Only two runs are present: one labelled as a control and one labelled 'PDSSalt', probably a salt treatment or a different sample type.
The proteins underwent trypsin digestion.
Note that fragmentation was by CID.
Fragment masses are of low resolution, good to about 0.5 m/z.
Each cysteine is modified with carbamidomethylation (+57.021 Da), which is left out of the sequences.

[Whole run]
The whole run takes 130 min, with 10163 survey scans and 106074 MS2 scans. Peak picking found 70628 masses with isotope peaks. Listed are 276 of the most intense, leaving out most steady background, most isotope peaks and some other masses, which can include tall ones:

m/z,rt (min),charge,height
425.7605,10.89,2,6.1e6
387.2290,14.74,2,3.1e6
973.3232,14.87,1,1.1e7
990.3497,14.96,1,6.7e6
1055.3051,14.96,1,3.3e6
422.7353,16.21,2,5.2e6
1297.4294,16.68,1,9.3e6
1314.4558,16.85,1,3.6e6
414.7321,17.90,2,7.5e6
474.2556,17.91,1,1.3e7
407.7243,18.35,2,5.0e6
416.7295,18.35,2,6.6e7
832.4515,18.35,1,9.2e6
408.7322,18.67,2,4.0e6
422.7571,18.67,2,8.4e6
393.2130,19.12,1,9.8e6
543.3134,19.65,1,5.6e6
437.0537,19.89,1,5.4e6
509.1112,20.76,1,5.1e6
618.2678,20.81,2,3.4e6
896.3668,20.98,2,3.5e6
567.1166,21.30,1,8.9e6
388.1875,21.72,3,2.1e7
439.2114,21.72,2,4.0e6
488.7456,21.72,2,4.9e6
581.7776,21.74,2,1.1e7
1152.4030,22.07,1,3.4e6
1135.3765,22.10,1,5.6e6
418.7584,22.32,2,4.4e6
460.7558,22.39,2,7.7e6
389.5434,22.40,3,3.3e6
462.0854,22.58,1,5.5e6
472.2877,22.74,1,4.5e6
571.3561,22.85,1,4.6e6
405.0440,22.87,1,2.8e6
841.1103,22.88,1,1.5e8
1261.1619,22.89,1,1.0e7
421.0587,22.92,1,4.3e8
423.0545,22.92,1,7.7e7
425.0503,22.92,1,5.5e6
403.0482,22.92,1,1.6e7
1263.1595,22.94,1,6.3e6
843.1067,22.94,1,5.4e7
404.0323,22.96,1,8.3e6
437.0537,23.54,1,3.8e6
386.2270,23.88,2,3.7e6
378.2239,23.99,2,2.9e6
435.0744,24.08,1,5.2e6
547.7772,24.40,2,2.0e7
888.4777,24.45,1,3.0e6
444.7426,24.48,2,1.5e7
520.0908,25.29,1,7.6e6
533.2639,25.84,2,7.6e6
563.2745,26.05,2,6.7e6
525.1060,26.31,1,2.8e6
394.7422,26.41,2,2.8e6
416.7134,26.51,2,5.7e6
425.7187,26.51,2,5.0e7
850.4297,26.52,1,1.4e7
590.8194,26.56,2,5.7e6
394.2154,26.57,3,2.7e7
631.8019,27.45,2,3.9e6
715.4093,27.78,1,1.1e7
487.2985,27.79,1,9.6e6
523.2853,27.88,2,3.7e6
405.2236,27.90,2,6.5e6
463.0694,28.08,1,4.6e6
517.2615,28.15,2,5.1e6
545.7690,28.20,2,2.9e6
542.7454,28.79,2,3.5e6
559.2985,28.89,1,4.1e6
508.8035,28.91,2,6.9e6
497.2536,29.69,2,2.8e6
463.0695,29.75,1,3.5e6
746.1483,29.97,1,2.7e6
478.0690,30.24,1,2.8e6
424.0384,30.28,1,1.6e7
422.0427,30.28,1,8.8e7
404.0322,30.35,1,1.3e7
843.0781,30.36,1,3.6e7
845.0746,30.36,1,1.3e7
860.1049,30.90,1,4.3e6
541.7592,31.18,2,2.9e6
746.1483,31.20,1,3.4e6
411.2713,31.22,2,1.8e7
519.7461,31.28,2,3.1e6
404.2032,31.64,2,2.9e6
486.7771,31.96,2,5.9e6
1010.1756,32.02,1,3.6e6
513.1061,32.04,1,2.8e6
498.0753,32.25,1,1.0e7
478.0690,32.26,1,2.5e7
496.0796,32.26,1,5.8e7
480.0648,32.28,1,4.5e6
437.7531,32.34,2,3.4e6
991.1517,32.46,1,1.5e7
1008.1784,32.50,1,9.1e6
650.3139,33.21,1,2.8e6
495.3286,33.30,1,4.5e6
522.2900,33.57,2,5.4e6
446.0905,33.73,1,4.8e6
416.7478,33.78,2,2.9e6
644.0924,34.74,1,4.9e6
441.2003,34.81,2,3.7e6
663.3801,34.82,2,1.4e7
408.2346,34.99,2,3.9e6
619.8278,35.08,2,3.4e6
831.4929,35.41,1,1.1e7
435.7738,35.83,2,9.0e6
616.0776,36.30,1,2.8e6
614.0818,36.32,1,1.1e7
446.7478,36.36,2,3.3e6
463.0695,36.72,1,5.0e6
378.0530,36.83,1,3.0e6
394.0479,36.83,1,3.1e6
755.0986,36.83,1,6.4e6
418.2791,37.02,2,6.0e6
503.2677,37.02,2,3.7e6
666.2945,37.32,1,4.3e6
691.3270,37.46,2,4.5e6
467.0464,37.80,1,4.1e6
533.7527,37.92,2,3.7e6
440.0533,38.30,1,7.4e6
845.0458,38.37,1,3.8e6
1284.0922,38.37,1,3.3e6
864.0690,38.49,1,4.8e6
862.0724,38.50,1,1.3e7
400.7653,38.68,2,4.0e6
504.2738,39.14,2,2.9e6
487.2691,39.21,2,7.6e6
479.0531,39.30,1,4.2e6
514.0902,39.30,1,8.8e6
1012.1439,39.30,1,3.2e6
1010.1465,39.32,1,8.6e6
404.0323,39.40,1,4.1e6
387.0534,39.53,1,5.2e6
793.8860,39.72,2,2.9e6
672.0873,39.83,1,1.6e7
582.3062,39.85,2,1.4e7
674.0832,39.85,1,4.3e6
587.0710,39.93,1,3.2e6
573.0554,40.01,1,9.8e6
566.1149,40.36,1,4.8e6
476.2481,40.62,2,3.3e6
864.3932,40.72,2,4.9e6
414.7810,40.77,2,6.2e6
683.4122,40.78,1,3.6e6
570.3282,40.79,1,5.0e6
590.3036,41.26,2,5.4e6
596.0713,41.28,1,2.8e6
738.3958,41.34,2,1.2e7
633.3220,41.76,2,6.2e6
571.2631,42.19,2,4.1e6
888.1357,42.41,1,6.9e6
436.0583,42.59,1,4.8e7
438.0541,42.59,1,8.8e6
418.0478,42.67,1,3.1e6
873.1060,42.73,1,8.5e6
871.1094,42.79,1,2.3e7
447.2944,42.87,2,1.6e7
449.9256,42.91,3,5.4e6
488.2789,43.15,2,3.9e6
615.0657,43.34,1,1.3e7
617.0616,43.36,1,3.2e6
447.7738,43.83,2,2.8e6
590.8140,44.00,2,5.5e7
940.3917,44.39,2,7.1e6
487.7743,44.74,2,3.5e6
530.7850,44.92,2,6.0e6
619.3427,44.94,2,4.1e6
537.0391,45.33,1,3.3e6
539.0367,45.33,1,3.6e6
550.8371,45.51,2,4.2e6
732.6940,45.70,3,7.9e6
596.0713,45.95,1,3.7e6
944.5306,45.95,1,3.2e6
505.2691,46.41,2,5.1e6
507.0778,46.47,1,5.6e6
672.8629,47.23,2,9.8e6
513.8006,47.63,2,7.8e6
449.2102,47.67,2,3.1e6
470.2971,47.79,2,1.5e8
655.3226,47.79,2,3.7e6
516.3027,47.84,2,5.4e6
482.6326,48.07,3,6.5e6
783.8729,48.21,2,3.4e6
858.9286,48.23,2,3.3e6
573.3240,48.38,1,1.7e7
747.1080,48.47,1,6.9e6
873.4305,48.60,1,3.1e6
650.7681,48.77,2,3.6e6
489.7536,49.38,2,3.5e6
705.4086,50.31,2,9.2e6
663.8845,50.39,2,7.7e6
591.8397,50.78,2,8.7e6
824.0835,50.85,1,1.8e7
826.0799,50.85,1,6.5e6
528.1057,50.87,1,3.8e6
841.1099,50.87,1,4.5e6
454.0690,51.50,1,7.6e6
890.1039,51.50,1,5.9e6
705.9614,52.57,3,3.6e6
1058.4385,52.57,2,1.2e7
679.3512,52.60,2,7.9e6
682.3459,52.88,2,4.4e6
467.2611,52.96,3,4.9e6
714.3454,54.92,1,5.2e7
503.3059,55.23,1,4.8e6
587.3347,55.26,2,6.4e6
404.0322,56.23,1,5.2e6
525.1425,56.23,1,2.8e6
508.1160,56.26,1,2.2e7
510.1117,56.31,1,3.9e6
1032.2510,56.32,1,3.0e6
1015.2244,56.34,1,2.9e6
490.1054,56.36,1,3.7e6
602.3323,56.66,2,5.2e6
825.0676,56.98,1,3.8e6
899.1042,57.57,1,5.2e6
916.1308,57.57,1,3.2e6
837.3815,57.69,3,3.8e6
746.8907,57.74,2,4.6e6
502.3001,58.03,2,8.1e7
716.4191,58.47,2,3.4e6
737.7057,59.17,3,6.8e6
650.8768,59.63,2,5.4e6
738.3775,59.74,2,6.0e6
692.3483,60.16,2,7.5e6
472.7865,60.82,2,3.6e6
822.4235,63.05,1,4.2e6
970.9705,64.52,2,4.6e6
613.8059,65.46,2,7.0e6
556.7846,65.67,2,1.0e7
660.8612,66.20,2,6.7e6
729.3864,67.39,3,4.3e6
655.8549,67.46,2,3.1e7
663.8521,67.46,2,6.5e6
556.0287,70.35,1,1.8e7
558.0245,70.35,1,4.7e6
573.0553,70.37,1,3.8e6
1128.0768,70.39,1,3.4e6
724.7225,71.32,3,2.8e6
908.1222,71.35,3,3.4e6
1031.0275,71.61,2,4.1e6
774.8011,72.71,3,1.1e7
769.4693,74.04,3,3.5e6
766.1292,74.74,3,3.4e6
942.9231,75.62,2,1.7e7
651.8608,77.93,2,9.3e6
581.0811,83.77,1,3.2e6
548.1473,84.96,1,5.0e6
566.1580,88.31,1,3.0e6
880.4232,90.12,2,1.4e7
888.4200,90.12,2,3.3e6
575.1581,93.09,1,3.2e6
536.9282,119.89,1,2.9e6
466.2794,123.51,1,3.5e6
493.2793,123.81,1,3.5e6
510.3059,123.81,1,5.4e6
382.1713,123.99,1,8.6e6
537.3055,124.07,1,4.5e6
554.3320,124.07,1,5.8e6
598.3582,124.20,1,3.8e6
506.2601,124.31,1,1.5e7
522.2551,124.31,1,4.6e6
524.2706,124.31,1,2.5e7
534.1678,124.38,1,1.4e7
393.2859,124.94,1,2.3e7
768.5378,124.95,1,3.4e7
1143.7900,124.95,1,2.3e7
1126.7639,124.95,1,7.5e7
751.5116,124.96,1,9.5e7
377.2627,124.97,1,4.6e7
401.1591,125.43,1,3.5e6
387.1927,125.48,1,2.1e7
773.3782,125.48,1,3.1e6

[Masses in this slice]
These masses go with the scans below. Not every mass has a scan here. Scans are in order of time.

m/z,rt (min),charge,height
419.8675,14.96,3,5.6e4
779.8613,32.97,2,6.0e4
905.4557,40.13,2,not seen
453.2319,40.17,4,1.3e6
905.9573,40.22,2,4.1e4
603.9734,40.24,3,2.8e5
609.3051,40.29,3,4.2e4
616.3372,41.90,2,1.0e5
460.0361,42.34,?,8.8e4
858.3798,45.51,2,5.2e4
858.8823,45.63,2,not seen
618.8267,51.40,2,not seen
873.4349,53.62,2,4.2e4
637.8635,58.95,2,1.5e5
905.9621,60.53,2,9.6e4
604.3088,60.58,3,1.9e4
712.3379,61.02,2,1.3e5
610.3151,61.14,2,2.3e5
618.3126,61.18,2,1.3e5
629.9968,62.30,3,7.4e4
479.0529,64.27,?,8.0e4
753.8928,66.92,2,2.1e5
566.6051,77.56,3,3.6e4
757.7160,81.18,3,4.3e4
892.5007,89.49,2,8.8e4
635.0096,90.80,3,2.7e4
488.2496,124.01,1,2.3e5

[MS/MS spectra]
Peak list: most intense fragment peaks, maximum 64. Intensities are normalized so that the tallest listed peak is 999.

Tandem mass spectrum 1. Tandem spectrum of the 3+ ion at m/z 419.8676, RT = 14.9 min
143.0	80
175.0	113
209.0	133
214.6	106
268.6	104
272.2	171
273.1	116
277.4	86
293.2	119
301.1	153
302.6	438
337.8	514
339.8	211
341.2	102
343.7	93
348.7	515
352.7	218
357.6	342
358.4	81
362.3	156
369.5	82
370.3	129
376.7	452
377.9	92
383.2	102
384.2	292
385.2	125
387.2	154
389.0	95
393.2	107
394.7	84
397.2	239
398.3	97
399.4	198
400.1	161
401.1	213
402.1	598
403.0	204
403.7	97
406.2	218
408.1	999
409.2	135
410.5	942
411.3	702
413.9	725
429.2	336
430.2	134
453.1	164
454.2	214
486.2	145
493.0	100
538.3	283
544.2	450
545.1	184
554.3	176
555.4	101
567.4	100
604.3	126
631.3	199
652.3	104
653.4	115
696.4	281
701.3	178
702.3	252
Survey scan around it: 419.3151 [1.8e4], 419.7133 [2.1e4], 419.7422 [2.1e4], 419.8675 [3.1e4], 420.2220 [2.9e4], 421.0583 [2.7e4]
Potential peptides:
* THLTTCDPNAK: 35%
* anything else: 65%
Fragment matches: b6-H2O++ 348.7; y6++ 352.7; b6++ 357.6; prec-H2O+++ 413.9; y4+ 429.2; y4+ M+1 430.2; y5+ 544.2; y5+ M+1 545.1; b5+ 554.3

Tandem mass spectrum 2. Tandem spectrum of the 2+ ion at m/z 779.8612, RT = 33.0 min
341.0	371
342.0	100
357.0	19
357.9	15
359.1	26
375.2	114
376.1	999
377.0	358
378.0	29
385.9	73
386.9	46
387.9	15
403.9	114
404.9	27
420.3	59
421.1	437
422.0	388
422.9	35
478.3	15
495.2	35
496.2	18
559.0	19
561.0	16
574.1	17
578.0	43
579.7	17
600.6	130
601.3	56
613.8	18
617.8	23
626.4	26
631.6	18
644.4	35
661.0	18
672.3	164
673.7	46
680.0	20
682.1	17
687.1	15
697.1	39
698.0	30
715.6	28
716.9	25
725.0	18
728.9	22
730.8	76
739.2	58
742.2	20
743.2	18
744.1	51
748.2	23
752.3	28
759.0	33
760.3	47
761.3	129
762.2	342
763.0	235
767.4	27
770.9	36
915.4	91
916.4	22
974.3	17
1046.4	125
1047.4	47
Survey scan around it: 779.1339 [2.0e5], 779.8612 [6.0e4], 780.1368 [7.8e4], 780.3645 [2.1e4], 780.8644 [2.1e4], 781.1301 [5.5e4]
Potential peptides:
* TNPTVMPDESTNPR: 90%
Fragment matches: b5-H2O+ 495.2; b6-H2O+ 626.4; b6+ 644.4; y12++ 672.3; prec-H2O++ 770.9; y8+ 915.4; y8+ M+1 916.4; y9+ 1046.4; y9+ M+1 1047.4

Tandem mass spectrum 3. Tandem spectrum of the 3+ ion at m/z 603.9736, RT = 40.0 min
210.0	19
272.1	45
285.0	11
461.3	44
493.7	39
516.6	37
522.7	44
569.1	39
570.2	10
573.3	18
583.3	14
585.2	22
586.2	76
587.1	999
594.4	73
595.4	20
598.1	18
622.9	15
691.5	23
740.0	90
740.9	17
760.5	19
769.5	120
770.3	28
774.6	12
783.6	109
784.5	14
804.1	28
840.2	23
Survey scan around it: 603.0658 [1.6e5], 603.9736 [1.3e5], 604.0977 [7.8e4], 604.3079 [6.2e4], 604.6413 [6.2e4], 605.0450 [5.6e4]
Potential peptides:
* MLSPHVLGVDHYNTAR: 99%
Fragment matches: y4+ 461.3; y13+++ 493.7; y12++ 691.5; y13++ 740.0; y14++ 783.6; y15++ 840.2

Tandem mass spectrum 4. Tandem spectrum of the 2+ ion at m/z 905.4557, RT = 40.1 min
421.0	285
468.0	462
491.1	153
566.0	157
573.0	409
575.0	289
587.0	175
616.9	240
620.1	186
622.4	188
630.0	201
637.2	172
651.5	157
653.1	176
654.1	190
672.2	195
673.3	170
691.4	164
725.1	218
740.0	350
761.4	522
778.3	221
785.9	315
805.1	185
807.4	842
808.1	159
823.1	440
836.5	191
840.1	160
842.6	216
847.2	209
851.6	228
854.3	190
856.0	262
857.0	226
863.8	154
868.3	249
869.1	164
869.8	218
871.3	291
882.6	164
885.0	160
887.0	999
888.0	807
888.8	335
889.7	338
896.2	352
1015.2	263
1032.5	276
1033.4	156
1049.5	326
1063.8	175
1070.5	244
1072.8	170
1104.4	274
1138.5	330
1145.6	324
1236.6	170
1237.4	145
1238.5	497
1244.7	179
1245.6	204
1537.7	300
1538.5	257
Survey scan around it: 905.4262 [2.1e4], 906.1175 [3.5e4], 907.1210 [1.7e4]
The same neutral mass as scan 3, at another charge and at about the same time. The peaks in common include scan 3's y12++, y13++ and y15++.
Potential peptides:
* MLSPHVLGVDHYNTAR: 98%
Fragment matches: b9++ 468.0; y12++ 691.4; y13++ 740.0; y6+ 761.4; b7+ 778.3; y15++ 840.1; prec-H2O++ 896.2; y9+ 1032.5; y9+ M+1 1033.4; b10+ 1049.5; y10+ 1145.6; y11+ 1244.7

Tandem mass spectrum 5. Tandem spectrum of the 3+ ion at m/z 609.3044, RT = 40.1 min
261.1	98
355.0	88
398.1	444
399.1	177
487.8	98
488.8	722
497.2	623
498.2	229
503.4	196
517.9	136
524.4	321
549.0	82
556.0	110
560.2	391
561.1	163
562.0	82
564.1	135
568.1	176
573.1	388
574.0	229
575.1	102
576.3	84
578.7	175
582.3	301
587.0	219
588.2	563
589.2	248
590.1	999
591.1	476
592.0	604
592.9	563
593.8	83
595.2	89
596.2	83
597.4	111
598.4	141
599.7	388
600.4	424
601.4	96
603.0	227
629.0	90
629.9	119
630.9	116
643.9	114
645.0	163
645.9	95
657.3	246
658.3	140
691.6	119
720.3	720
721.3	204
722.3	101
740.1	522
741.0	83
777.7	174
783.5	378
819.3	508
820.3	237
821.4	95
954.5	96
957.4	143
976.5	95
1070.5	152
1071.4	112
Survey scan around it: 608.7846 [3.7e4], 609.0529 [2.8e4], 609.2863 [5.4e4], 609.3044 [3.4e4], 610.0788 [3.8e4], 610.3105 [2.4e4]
Relative to scan 3, this peptide measures about 15.99 Da heavier. Recurring here: that scan's y12++, y13++ and y14++.
Potential peptides:
* M[Oxidation]LSPHVLGVDHYNTAR: 95%
Fragment matches: b2+ 261.1; b7++ 398.1; b10-H2O++ 524.4; y10++ 573.1; b5+ 582.3; y12++ 691.6; y13++ 740.1; y14++ 783.5

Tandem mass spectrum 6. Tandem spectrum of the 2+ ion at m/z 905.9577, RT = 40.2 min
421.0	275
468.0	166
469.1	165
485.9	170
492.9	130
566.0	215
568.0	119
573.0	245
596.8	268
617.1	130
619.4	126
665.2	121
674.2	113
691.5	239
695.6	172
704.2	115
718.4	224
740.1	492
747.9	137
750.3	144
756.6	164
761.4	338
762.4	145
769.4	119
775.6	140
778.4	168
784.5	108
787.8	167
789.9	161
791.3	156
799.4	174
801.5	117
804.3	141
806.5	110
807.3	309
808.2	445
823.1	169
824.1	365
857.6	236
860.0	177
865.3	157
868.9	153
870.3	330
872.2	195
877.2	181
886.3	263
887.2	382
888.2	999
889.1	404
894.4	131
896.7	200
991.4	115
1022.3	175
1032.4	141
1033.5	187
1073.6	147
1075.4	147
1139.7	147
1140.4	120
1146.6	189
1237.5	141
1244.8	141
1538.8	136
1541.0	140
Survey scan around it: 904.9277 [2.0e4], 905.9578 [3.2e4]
Potential peptides:
* MLSPHVLGVDHYNTAR selected as M+1: 55%
* anything else: 45%
Fragment matches: b6+ 665.2; y12++ 691.5; y13++ 740.1; y6+ 761.4; y6+ M+1 762.4; b7+ 778.4; prec-H2O++ 896.7; y9+ 1032.4; y11+ 1244.8

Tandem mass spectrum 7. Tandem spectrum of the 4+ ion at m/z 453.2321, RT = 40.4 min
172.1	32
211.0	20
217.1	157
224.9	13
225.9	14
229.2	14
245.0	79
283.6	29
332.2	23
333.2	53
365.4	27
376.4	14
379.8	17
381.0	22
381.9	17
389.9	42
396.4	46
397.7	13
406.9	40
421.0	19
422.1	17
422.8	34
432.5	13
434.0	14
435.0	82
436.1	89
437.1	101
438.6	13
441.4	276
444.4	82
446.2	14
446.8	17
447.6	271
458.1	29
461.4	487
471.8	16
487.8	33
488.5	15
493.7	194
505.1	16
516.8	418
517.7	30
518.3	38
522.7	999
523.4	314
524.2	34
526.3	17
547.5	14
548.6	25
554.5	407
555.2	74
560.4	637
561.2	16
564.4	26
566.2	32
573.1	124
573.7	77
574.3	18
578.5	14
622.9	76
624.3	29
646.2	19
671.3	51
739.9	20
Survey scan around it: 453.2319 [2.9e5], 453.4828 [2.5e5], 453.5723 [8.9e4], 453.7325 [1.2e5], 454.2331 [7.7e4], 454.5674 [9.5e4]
Same neutral mass as scan 3, in a different charge state and at about the same time. The peaks in common include that scan's y4+, y13++ and y13+++.
Potential peptides:
* MLSPHVLGVDHYNTAR: 99%
Fragment matches: a2+ 217.1; b2+ 245.0; b3+ 332.2; y4+ 461.4; y13+++ 493.7; y9++ 516.8; y14+++ or b14+++ 522.7; y15+++ 560.4; b5+ 566.2; y10++ 573.1; y11++ 622.9; y5+ 624.3; y13++ 739.9

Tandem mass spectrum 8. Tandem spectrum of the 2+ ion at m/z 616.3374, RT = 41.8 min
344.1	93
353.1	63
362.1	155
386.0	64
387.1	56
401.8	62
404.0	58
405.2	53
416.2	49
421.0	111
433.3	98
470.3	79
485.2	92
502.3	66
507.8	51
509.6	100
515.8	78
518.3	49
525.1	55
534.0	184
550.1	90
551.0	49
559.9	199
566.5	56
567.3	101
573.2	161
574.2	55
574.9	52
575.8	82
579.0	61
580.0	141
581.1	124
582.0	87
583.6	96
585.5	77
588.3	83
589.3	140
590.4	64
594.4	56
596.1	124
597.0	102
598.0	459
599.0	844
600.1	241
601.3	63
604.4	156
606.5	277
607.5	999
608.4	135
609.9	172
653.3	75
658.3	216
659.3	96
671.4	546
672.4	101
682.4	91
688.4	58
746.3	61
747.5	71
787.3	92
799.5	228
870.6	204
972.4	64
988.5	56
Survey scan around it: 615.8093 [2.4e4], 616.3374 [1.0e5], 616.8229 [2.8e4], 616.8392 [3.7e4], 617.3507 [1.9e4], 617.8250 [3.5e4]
Potential peptides:
* [Acetyl]-ATFAKPENALK: 95%
Fragment matches: b3-H2O+ 344.1; b3+ 362.1; b4+ 433.3; y9++ 509.6; y10++ 559.9; prec-H2O++ 607.5; y6-H2O+ 653.3; b6+ 658.3; b6+ M+1 659.3; y6+ 671.4; y6+ M+1 672.4; b7+ 787.3; y7+ 799.5; y8+ 870.6; b9+ 972.4

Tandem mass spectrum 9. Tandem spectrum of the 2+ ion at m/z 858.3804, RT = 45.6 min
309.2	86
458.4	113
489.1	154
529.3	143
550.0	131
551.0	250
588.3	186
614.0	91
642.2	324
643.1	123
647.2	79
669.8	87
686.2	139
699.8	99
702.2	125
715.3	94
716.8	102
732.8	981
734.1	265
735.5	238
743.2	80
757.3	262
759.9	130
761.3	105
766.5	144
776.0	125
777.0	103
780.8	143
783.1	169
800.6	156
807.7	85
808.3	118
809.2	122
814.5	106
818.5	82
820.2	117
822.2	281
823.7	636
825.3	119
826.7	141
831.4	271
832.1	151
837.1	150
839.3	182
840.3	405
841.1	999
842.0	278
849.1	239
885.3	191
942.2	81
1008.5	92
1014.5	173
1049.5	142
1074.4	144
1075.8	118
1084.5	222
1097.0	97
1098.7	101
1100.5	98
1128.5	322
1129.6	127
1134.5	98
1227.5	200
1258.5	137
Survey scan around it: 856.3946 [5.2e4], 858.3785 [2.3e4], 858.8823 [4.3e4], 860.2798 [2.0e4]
Potential peptides:
* DMLEVNEQDPSGPER: 99%
Fragment matches: b4+ 489.1; b5+ 588.3; y6+ 642.2; y6+ M+1 643.1; b6+ 702.2; y13++ 735.5; y7+ 757.3; b7+ 831.4; y8+ 885.3; y9+ 1014.5; b9+ 1074.4; y10+ 1128.5; y10+ M+1 1129.6; y11+ 1227.5; b11+ 1258.5

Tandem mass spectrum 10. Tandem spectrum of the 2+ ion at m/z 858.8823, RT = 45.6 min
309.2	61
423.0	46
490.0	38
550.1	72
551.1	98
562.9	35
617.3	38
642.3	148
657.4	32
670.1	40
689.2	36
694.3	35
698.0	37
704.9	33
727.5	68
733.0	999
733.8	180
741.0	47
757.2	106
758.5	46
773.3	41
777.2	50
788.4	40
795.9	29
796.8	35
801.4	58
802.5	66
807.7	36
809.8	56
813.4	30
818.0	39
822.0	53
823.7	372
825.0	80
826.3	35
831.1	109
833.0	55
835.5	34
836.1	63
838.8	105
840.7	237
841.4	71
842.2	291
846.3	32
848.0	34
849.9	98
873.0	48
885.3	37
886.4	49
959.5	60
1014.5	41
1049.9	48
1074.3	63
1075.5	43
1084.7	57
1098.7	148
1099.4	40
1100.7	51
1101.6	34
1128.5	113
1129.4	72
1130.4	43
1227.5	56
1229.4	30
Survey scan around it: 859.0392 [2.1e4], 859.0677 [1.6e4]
Potential peptides:
* DMLEVNEQDPSGPER selected as M+1: 85%
* anything else: 15%
Fragment matches: y6+ 642.3; y7+ 757.2; b7-H2O+ 813.4; b7+ 831.1; y8+ 885.3; b8+ 959.5; y9+ 1014.5; b9+ 1074.3; b9+ M+1 1075.5; y10+ 1128.5; y10+ M+1 1129.4; y11+ 1227.5

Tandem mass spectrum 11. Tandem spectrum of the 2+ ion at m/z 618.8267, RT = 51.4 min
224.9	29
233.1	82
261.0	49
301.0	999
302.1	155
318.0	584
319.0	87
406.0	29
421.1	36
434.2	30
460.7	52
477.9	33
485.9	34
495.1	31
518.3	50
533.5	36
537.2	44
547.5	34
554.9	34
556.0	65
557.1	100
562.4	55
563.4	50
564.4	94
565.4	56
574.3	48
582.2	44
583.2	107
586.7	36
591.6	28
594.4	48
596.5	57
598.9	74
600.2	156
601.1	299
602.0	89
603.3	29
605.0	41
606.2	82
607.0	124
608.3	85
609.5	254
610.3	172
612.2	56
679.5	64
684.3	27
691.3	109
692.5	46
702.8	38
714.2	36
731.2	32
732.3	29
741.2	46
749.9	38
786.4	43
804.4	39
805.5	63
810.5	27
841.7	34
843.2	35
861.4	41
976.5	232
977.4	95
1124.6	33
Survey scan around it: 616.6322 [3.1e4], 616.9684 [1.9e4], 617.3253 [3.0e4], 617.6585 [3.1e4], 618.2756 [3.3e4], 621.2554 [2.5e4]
Potential peptides:
* IFDGIQESISK: 99%
Fragment matches: a2+ 233.1; b2+ 261.0; y4+ 434.2; a5+ 518.3; y6+ 691.3; y6+ M+1 692.5; y7+ 804.4; y8+ 861.4; y9+ 976.5; y9+ M+1 977.4

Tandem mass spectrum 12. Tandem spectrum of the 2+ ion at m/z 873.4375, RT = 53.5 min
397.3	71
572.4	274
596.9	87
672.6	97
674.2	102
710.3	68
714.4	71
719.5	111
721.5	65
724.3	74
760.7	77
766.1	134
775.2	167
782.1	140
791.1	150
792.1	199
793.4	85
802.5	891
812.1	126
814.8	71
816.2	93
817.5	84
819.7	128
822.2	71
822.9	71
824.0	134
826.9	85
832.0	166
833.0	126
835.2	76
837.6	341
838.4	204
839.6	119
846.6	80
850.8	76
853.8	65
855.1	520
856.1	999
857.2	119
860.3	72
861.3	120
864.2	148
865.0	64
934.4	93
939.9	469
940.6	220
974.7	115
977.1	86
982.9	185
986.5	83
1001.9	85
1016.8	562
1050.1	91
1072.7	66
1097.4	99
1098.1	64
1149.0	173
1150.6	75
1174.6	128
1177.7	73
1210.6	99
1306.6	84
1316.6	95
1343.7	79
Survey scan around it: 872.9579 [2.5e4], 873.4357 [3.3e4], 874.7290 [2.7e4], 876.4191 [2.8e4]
Potential peptides:
* AAPSIEDQSQFPTLGGK: 99%
Fragment matches: y6+ 572.4; y13++ 710.3; y7+ 719.5; y15++ 802.5; y9+ 934.4; b11+ 1174.6; y11+ 1177.7; y12+ 1306.6

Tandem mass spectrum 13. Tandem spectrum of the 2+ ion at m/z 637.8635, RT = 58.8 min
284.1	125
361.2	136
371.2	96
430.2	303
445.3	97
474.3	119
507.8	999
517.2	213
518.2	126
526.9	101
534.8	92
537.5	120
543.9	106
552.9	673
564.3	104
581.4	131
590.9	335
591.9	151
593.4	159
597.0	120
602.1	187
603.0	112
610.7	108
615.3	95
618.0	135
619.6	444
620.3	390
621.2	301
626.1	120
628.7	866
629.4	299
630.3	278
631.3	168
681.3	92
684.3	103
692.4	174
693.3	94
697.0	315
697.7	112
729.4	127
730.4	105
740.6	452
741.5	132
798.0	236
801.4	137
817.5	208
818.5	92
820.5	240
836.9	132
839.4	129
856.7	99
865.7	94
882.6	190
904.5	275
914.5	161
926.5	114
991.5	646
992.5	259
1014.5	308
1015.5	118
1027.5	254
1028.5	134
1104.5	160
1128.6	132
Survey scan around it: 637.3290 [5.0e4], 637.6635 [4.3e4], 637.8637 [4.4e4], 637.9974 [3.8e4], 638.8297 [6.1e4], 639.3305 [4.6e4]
Potential peptides:
* GLLSSDEVLLTK: 99%
Fragment matches: b3+ 284.1; y3+ 361.2; b4+ 371.2; a5+ 430.2; y4+ 474.3; y10++ 552.9; prec-H2O++ 628.7; b8+ 801.4; y7+ 817.5; y7+ M+1 818.5; y8+ 904.5; b9+ 914.5; y9+ 991.5; y9+ M+1 992.5; b10+ 1027.5; b10+ M+1 1028.5; y10+ 1104.5; b11+ 1128.6

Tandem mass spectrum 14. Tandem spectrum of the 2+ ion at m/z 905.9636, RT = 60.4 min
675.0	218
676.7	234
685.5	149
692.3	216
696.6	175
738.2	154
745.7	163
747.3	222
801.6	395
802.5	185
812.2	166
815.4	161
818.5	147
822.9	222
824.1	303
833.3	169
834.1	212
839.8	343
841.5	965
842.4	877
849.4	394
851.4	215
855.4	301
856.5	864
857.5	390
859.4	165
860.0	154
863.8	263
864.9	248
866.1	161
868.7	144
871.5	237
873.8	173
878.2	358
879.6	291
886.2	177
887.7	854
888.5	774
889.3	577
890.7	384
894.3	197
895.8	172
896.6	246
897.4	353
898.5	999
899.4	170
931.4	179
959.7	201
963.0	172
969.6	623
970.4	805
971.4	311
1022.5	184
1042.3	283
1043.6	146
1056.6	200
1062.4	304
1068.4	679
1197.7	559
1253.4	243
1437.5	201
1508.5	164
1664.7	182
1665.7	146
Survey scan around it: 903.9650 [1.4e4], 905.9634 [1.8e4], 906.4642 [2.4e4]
Potential peptides:
* DEQAAVDLAGPGEIAAGVK: 90%
Fragment matches: y9+ 841.5; y10+ 898.5; y10+ M+1 899.4; y11+ 969.6; b10+ 970.4; b10+ M+1 971.4; y13+ 1197.7; b18+ 1664.7; b18+ M+1 1665.7

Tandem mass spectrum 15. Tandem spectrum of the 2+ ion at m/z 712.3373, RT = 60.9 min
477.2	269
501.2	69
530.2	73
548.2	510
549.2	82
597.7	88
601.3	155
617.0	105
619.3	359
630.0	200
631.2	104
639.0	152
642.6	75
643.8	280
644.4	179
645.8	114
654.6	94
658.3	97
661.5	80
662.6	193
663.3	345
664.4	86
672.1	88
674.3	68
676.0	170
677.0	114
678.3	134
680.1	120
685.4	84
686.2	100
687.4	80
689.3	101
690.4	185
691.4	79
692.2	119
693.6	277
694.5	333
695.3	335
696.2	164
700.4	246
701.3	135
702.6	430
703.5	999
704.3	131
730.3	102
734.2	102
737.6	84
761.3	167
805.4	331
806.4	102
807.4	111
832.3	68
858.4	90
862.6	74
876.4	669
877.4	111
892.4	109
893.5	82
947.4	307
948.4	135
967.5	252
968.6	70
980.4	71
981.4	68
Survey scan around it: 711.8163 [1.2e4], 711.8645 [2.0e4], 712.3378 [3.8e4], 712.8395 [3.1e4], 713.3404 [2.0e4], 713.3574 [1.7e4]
Potential peptides:
* FTAEDVAAAAGGATAT: 85%
* anything else: 15%
Fragment matches: y6+ 477.2; y7-H2O+ 530.2; y7+ 548.2; y7+ M+1 549.2; y8-H2O+ 601.3; y8+ 619.3; b6+ 663.3; b6+ M+1 664.4; y9+ 690.4; y9+ M+1 691.4; prec-H2O++ 703.5; b7+ 734.2; y10+ 761.3; b8+ 805.4; b8+ M+1 806.4; b9-H2O+ 858.4; b9+ 876.4; b9+ M+1 877.4; b10+ 947.4; b10+ M+1 948.4

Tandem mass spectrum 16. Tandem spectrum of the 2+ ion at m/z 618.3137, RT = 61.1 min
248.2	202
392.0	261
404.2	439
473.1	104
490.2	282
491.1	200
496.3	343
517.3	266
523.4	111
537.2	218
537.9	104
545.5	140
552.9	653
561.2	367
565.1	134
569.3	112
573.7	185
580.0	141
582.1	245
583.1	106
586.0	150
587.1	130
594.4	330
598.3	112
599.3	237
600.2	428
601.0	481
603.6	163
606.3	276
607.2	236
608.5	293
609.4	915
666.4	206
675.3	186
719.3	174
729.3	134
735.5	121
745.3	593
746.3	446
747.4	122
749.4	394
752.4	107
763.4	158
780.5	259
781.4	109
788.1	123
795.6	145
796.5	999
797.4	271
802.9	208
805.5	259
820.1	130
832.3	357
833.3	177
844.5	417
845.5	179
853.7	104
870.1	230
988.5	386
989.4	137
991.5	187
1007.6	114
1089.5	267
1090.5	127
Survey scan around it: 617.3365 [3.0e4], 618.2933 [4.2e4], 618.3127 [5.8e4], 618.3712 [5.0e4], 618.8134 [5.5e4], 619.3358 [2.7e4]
Potential peptides:
* DEM[Oxidation]VDIIGVTK: 99%
Fragment matches: y2+ 248.2; b3+ 392.0; y4+ 404.2; b4-H2O+ 473.1; b4+ 491.1; y9++ 496.3; y5+ 517.3; y10++ 561.2; b5+ 606.3; prec-H2O++ 609.4; b6+ 719.3; y7+ 745.3; b7+ 832.3; b7+ M+1 833.3; y8+ 844.5; y8+ M+1 845.5; b9+ 988.5; b9+ M+1 989.4; y9+ 991.5; b10+ 1089.5; b10+ M+1 1090.5

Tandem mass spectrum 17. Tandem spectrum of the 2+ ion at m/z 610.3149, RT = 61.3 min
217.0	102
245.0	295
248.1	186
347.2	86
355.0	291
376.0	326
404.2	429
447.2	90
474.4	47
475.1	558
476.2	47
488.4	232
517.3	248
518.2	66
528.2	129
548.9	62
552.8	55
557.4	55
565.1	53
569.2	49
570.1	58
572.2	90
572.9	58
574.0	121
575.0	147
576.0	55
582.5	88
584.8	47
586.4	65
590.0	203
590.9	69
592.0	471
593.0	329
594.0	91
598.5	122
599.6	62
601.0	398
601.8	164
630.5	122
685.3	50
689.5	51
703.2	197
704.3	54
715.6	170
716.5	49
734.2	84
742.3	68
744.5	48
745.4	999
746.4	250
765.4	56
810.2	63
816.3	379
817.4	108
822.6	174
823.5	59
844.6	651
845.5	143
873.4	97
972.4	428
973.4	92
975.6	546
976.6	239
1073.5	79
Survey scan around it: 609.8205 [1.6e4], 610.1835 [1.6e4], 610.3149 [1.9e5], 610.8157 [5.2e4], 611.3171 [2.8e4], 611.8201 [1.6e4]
Relative to scan 16, the neutral mass is about 16.00 Da lighter. Recurring here: that scan's y2+, y4+, y5+, y7+ and y8+. Moved by the same mass: that scan's b3+ to 376.0, b4+ to 475.1, b5+ to 590.0, b6+ to 703.2, b7+ to 816.3.
Potential peptides:
* DEMVDIIGVTK: 99%
Fragment matches: a2+ 217.0; b2+ 245.0; y2+ 248.1; y3+ 347.2; b3+ 376.0; y4+ 404.2; a4+ 447.2; b4+ 475.1; b4+ M+1 476.2; y9++ 488.4; y5+ 517.3; y5+ M+1 518.2; y10++ 552.8; b5-H2O+ 572.2; b5+ 590.0; b5+ M+1 590.9; prec-H2O++ 601.0; y6+ 630.5; b6-H2O+ 685.3; b6+ 703.2; b6+ M+1 704.3; y7+ 745.4; y7+ M+1 746.4; b7+ 816.3; b7+ M+1 817.4; y8+ 844.6; y8+ M+1 845.5; b8+ 873.4; b9+ 972.4; b9+ M+1 973.4; y9+ 975.6; y9+ M+1 976.6; b10+ 1073.5

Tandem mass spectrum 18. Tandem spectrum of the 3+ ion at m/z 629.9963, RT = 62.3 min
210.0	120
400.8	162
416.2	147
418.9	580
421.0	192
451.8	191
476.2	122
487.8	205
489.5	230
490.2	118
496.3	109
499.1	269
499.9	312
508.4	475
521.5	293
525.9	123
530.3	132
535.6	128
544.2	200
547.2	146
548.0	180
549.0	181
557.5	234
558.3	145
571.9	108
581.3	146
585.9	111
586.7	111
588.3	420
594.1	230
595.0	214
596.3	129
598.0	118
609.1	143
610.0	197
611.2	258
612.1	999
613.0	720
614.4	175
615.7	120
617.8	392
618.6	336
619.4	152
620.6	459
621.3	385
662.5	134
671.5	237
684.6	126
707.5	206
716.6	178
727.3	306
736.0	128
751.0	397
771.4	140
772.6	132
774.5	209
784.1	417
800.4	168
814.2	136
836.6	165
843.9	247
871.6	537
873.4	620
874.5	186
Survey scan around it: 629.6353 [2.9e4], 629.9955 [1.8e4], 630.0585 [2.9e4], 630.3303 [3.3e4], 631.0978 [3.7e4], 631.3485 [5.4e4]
Potential peptides:
* SRGDTAVNTIVNLAEEAK: 99%
Fragment matches: b4+ 416.2; b9++ 451.8; y4+ 476.2; b10++ 508.4; y10++ 544.2; y5+ 547.2; b6+ 588.3; b13++ 671.5; b15++ 771.4; y7+ 774.5; b17++ 871.6; y8+ 873.4; y8+ M+1 874.5

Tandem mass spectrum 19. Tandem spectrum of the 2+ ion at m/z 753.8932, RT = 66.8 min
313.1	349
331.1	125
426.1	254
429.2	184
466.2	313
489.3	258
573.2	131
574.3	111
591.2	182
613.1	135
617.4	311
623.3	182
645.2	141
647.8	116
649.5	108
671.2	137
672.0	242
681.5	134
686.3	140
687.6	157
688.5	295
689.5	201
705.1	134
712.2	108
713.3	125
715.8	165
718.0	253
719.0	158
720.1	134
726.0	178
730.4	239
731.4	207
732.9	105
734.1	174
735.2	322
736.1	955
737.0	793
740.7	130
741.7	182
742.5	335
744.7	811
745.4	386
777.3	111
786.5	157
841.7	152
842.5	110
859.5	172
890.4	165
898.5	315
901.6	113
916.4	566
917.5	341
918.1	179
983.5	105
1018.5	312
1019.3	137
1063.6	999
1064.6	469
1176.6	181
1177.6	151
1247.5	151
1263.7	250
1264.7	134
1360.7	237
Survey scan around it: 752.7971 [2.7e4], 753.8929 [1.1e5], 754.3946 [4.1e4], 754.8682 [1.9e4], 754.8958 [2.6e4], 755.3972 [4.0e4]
Potential peptides:
* NESIFGELQTQLK: 99%
Fragment matches: b3-H2O+ 313.1; b3+ 331.1; b4-H2O+ 426.1; y4+ 489.3; b5-H2O+ 573.2; b5+ 591.2; y5+ 617.4; y6+ 730.4; prec-H2O++ 744.7; b7+ 777.3; y7+ 859.5; b8+ 890.4; y8+ 916.4; y8+ M+1 917.5; b9+ 1018.5; b9+ M+1 1019.3; y9+ 1063.6; y9+ M+1 1064.6; y10+ 1176.6; y10+ M+1 1177.6; b11+ 1247.5; y11+ 1263.7; y11+ M+1 1264.7; b12+ 1360.7

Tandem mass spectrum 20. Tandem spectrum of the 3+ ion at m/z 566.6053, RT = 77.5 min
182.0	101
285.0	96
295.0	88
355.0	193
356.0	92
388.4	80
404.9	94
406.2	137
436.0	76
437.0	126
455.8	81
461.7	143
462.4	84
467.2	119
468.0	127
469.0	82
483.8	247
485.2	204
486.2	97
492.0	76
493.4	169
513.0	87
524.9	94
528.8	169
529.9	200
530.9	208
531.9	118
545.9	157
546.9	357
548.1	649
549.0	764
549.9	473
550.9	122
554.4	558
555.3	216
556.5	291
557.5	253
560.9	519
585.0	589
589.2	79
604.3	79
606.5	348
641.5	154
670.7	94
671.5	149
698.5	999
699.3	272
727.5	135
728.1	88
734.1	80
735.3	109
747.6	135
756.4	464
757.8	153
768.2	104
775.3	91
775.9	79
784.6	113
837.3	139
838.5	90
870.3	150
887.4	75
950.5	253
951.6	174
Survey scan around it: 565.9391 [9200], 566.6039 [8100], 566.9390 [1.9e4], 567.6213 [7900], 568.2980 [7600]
Potential peptides:
* WDDLLDEIIDDHAK: 99%
Fragment matches: y3+ 355.0; y7++ 406.2; b4+ 529.9; b9-H2O++ 548.1; y5+ 585.0; y11++ 641.5; y12++ 698.5; y13++ 756.4; b7+ 887.4

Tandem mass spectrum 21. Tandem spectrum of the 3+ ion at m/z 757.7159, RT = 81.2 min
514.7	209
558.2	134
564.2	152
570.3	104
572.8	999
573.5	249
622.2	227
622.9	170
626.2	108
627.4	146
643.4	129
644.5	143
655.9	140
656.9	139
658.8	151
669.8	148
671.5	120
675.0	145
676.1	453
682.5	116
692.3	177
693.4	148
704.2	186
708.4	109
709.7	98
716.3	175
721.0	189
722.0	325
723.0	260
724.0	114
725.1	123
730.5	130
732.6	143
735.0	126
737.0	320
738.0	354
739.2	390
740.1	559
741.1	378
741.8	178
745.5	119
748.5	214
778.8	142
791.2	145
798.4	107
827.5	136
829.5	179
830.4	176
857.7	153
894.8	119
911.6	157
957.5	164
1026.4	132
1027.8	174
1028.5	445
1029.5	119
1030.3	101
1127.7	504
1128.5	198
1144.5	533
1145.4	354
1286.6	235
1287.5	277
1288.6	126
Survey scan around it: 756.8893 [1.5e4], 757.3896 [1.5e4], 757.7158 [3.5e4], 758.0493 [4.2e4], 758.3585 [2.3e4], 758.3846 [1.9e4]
Potential peptides:
* DTLDLSALGAAVPNAAELSAEDK: 90%
Fragment matches: b5+ 558.2; y11++ 572.8; b6-H2O+ 627.4; b14++ 669.8; b7+ 716.3; y15++ 722.0; y16++ 778.8; y7+ 791.2; b8+ 829.5; y18++ 857.7; b10+ 957.5; b11+ or y21++ 1028.5; b12+ 1127.7; b12+ M+1 1128.5; y11+ 1144.5; y11+ M+1 1145.4

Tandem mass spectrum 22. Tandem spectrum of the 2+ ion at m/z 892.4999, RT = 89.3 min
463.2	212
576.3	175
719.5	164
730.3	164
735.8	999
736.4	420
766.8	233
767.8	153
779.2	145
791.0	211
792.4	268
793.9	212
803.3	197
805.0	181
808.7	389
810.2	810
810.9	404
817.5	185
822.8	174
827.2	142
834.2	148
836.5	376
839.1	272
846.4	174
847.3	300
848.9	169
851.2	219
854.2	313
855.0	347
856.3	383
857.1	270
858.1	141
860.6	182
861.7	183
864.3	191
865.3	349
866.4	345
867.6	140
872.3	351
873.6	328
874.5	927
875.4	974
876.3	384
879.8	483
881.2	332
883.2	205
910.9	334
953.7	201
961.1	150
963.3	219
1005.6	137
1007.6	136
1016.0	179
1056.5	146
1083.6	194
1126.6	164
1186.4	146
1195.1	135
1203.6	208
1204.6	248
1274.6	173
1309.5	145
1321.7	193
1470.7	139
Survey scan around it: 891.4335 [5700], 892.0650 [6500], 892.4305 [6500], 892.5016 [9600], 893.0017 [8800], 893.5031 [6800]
Potential peptides:
* SLLPVAGDDLLNLPLPH: 55%
* anything else: 45%
Fragment matches: y4+ 463.2; y5+ 576.3; y14++ 735.8; y15++ 792.4; y7+ 803.3; y11+ 1203.6; y12+ 1274.6; b13+ 1321.7; y14+ 1470.7

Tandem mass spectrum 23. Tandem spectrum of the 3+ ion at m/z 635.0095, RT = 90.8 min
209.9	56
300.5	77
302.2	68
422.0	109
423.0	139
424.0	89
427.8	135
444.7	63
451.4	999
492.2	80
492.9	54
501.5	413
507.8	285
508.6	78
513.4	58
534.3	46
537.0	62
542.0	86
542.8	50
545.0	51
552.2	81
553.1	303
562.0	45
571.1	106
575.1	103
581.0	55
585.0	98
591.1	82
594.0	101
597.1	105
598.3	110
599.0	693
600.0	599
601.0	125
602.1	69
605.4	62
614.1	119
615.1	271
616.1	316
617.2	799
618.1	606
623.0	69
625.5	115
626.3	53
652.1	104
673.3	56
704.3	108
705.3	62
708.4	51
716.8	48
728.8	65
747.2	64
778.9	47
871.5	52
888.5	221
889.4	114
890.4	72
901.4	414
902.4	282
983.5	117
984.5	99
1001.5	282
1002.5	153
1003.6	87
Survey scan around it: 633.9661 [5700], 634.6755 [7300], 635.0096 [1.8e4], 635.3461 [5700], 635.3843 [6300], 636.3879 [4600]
Potential peptides:
* AGTVDLFAILPGFPDNVR selected as M+1: 90%
Fragment matches: b9++ 444.7; y8++ 451.4; b10++ 501.5; y9++ 507.8; b13++ 652.1; y12++ 673.3; b7+ 704.3; b7+ M+1 705.3; y6+ 747.2; b9+ 888.5; b9+ M+1 889.4; y8+ 901.4; y8+ M+1 902.4; b10-H2O+ 983.5; b10+ 1001.5; b10+ M+1 1002.5

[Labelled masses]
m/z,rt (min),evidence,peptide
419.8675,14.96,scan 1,THLTTCDPNAK (only a guess)
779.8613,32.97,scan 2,TNPTVMPDESTNPR
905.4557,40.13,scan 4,MLSPHVLGVDHYNTAR
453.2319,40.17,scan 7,MLSPHVLGVDHYNTAR
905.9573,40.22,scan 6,MLSPHVLGVDHYNTAR selected as M+1 (uncertain)
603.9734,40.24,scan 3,MLSPHVLGVDHYNTAR
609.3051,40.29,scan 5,M[Oxidation]LSPHVLGVDHYNTAR
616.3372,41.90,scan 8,[Acetyl]-ATFAKPENALK
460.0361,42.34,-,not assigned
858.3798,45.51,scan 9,DMLEVNEQDPSGPER
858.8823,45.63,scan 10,DMLEVNEQDPSGPER selected as M+1
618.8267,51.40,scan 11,IFDGIQESISK
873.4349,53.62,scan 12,AAPSIEDQSQFPTLGGK
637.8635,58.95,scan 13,GLLSSDEVLLTK
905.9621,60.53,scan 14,DEQAAVDLAGPGEIAAGVK
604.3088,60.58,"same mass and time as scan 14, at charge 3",DEQAAVDLAGPGEIAAGVK
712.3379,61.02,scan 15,FTAEDVAAAAGGATAT
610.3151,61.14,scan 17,DEMVDIIGVTK
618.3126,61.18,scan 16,DEM[Oxidation]VDIIGVTK
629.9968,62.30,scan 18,SRGDTAVNTIVNLAEEAK
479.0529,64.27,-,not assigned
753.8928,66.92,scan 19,NESIFGELQTQLK
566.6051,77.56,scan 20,WDDLLDEIIDDHAK
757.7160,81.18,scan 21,DTLDLSALGAAVPNAAELSAEDK
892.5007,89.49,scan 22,SLLPVAGDDLLNLPLPH (uncertain)
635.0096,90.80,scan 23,AGTVDLFAILPGFPDNVR selected as M+1
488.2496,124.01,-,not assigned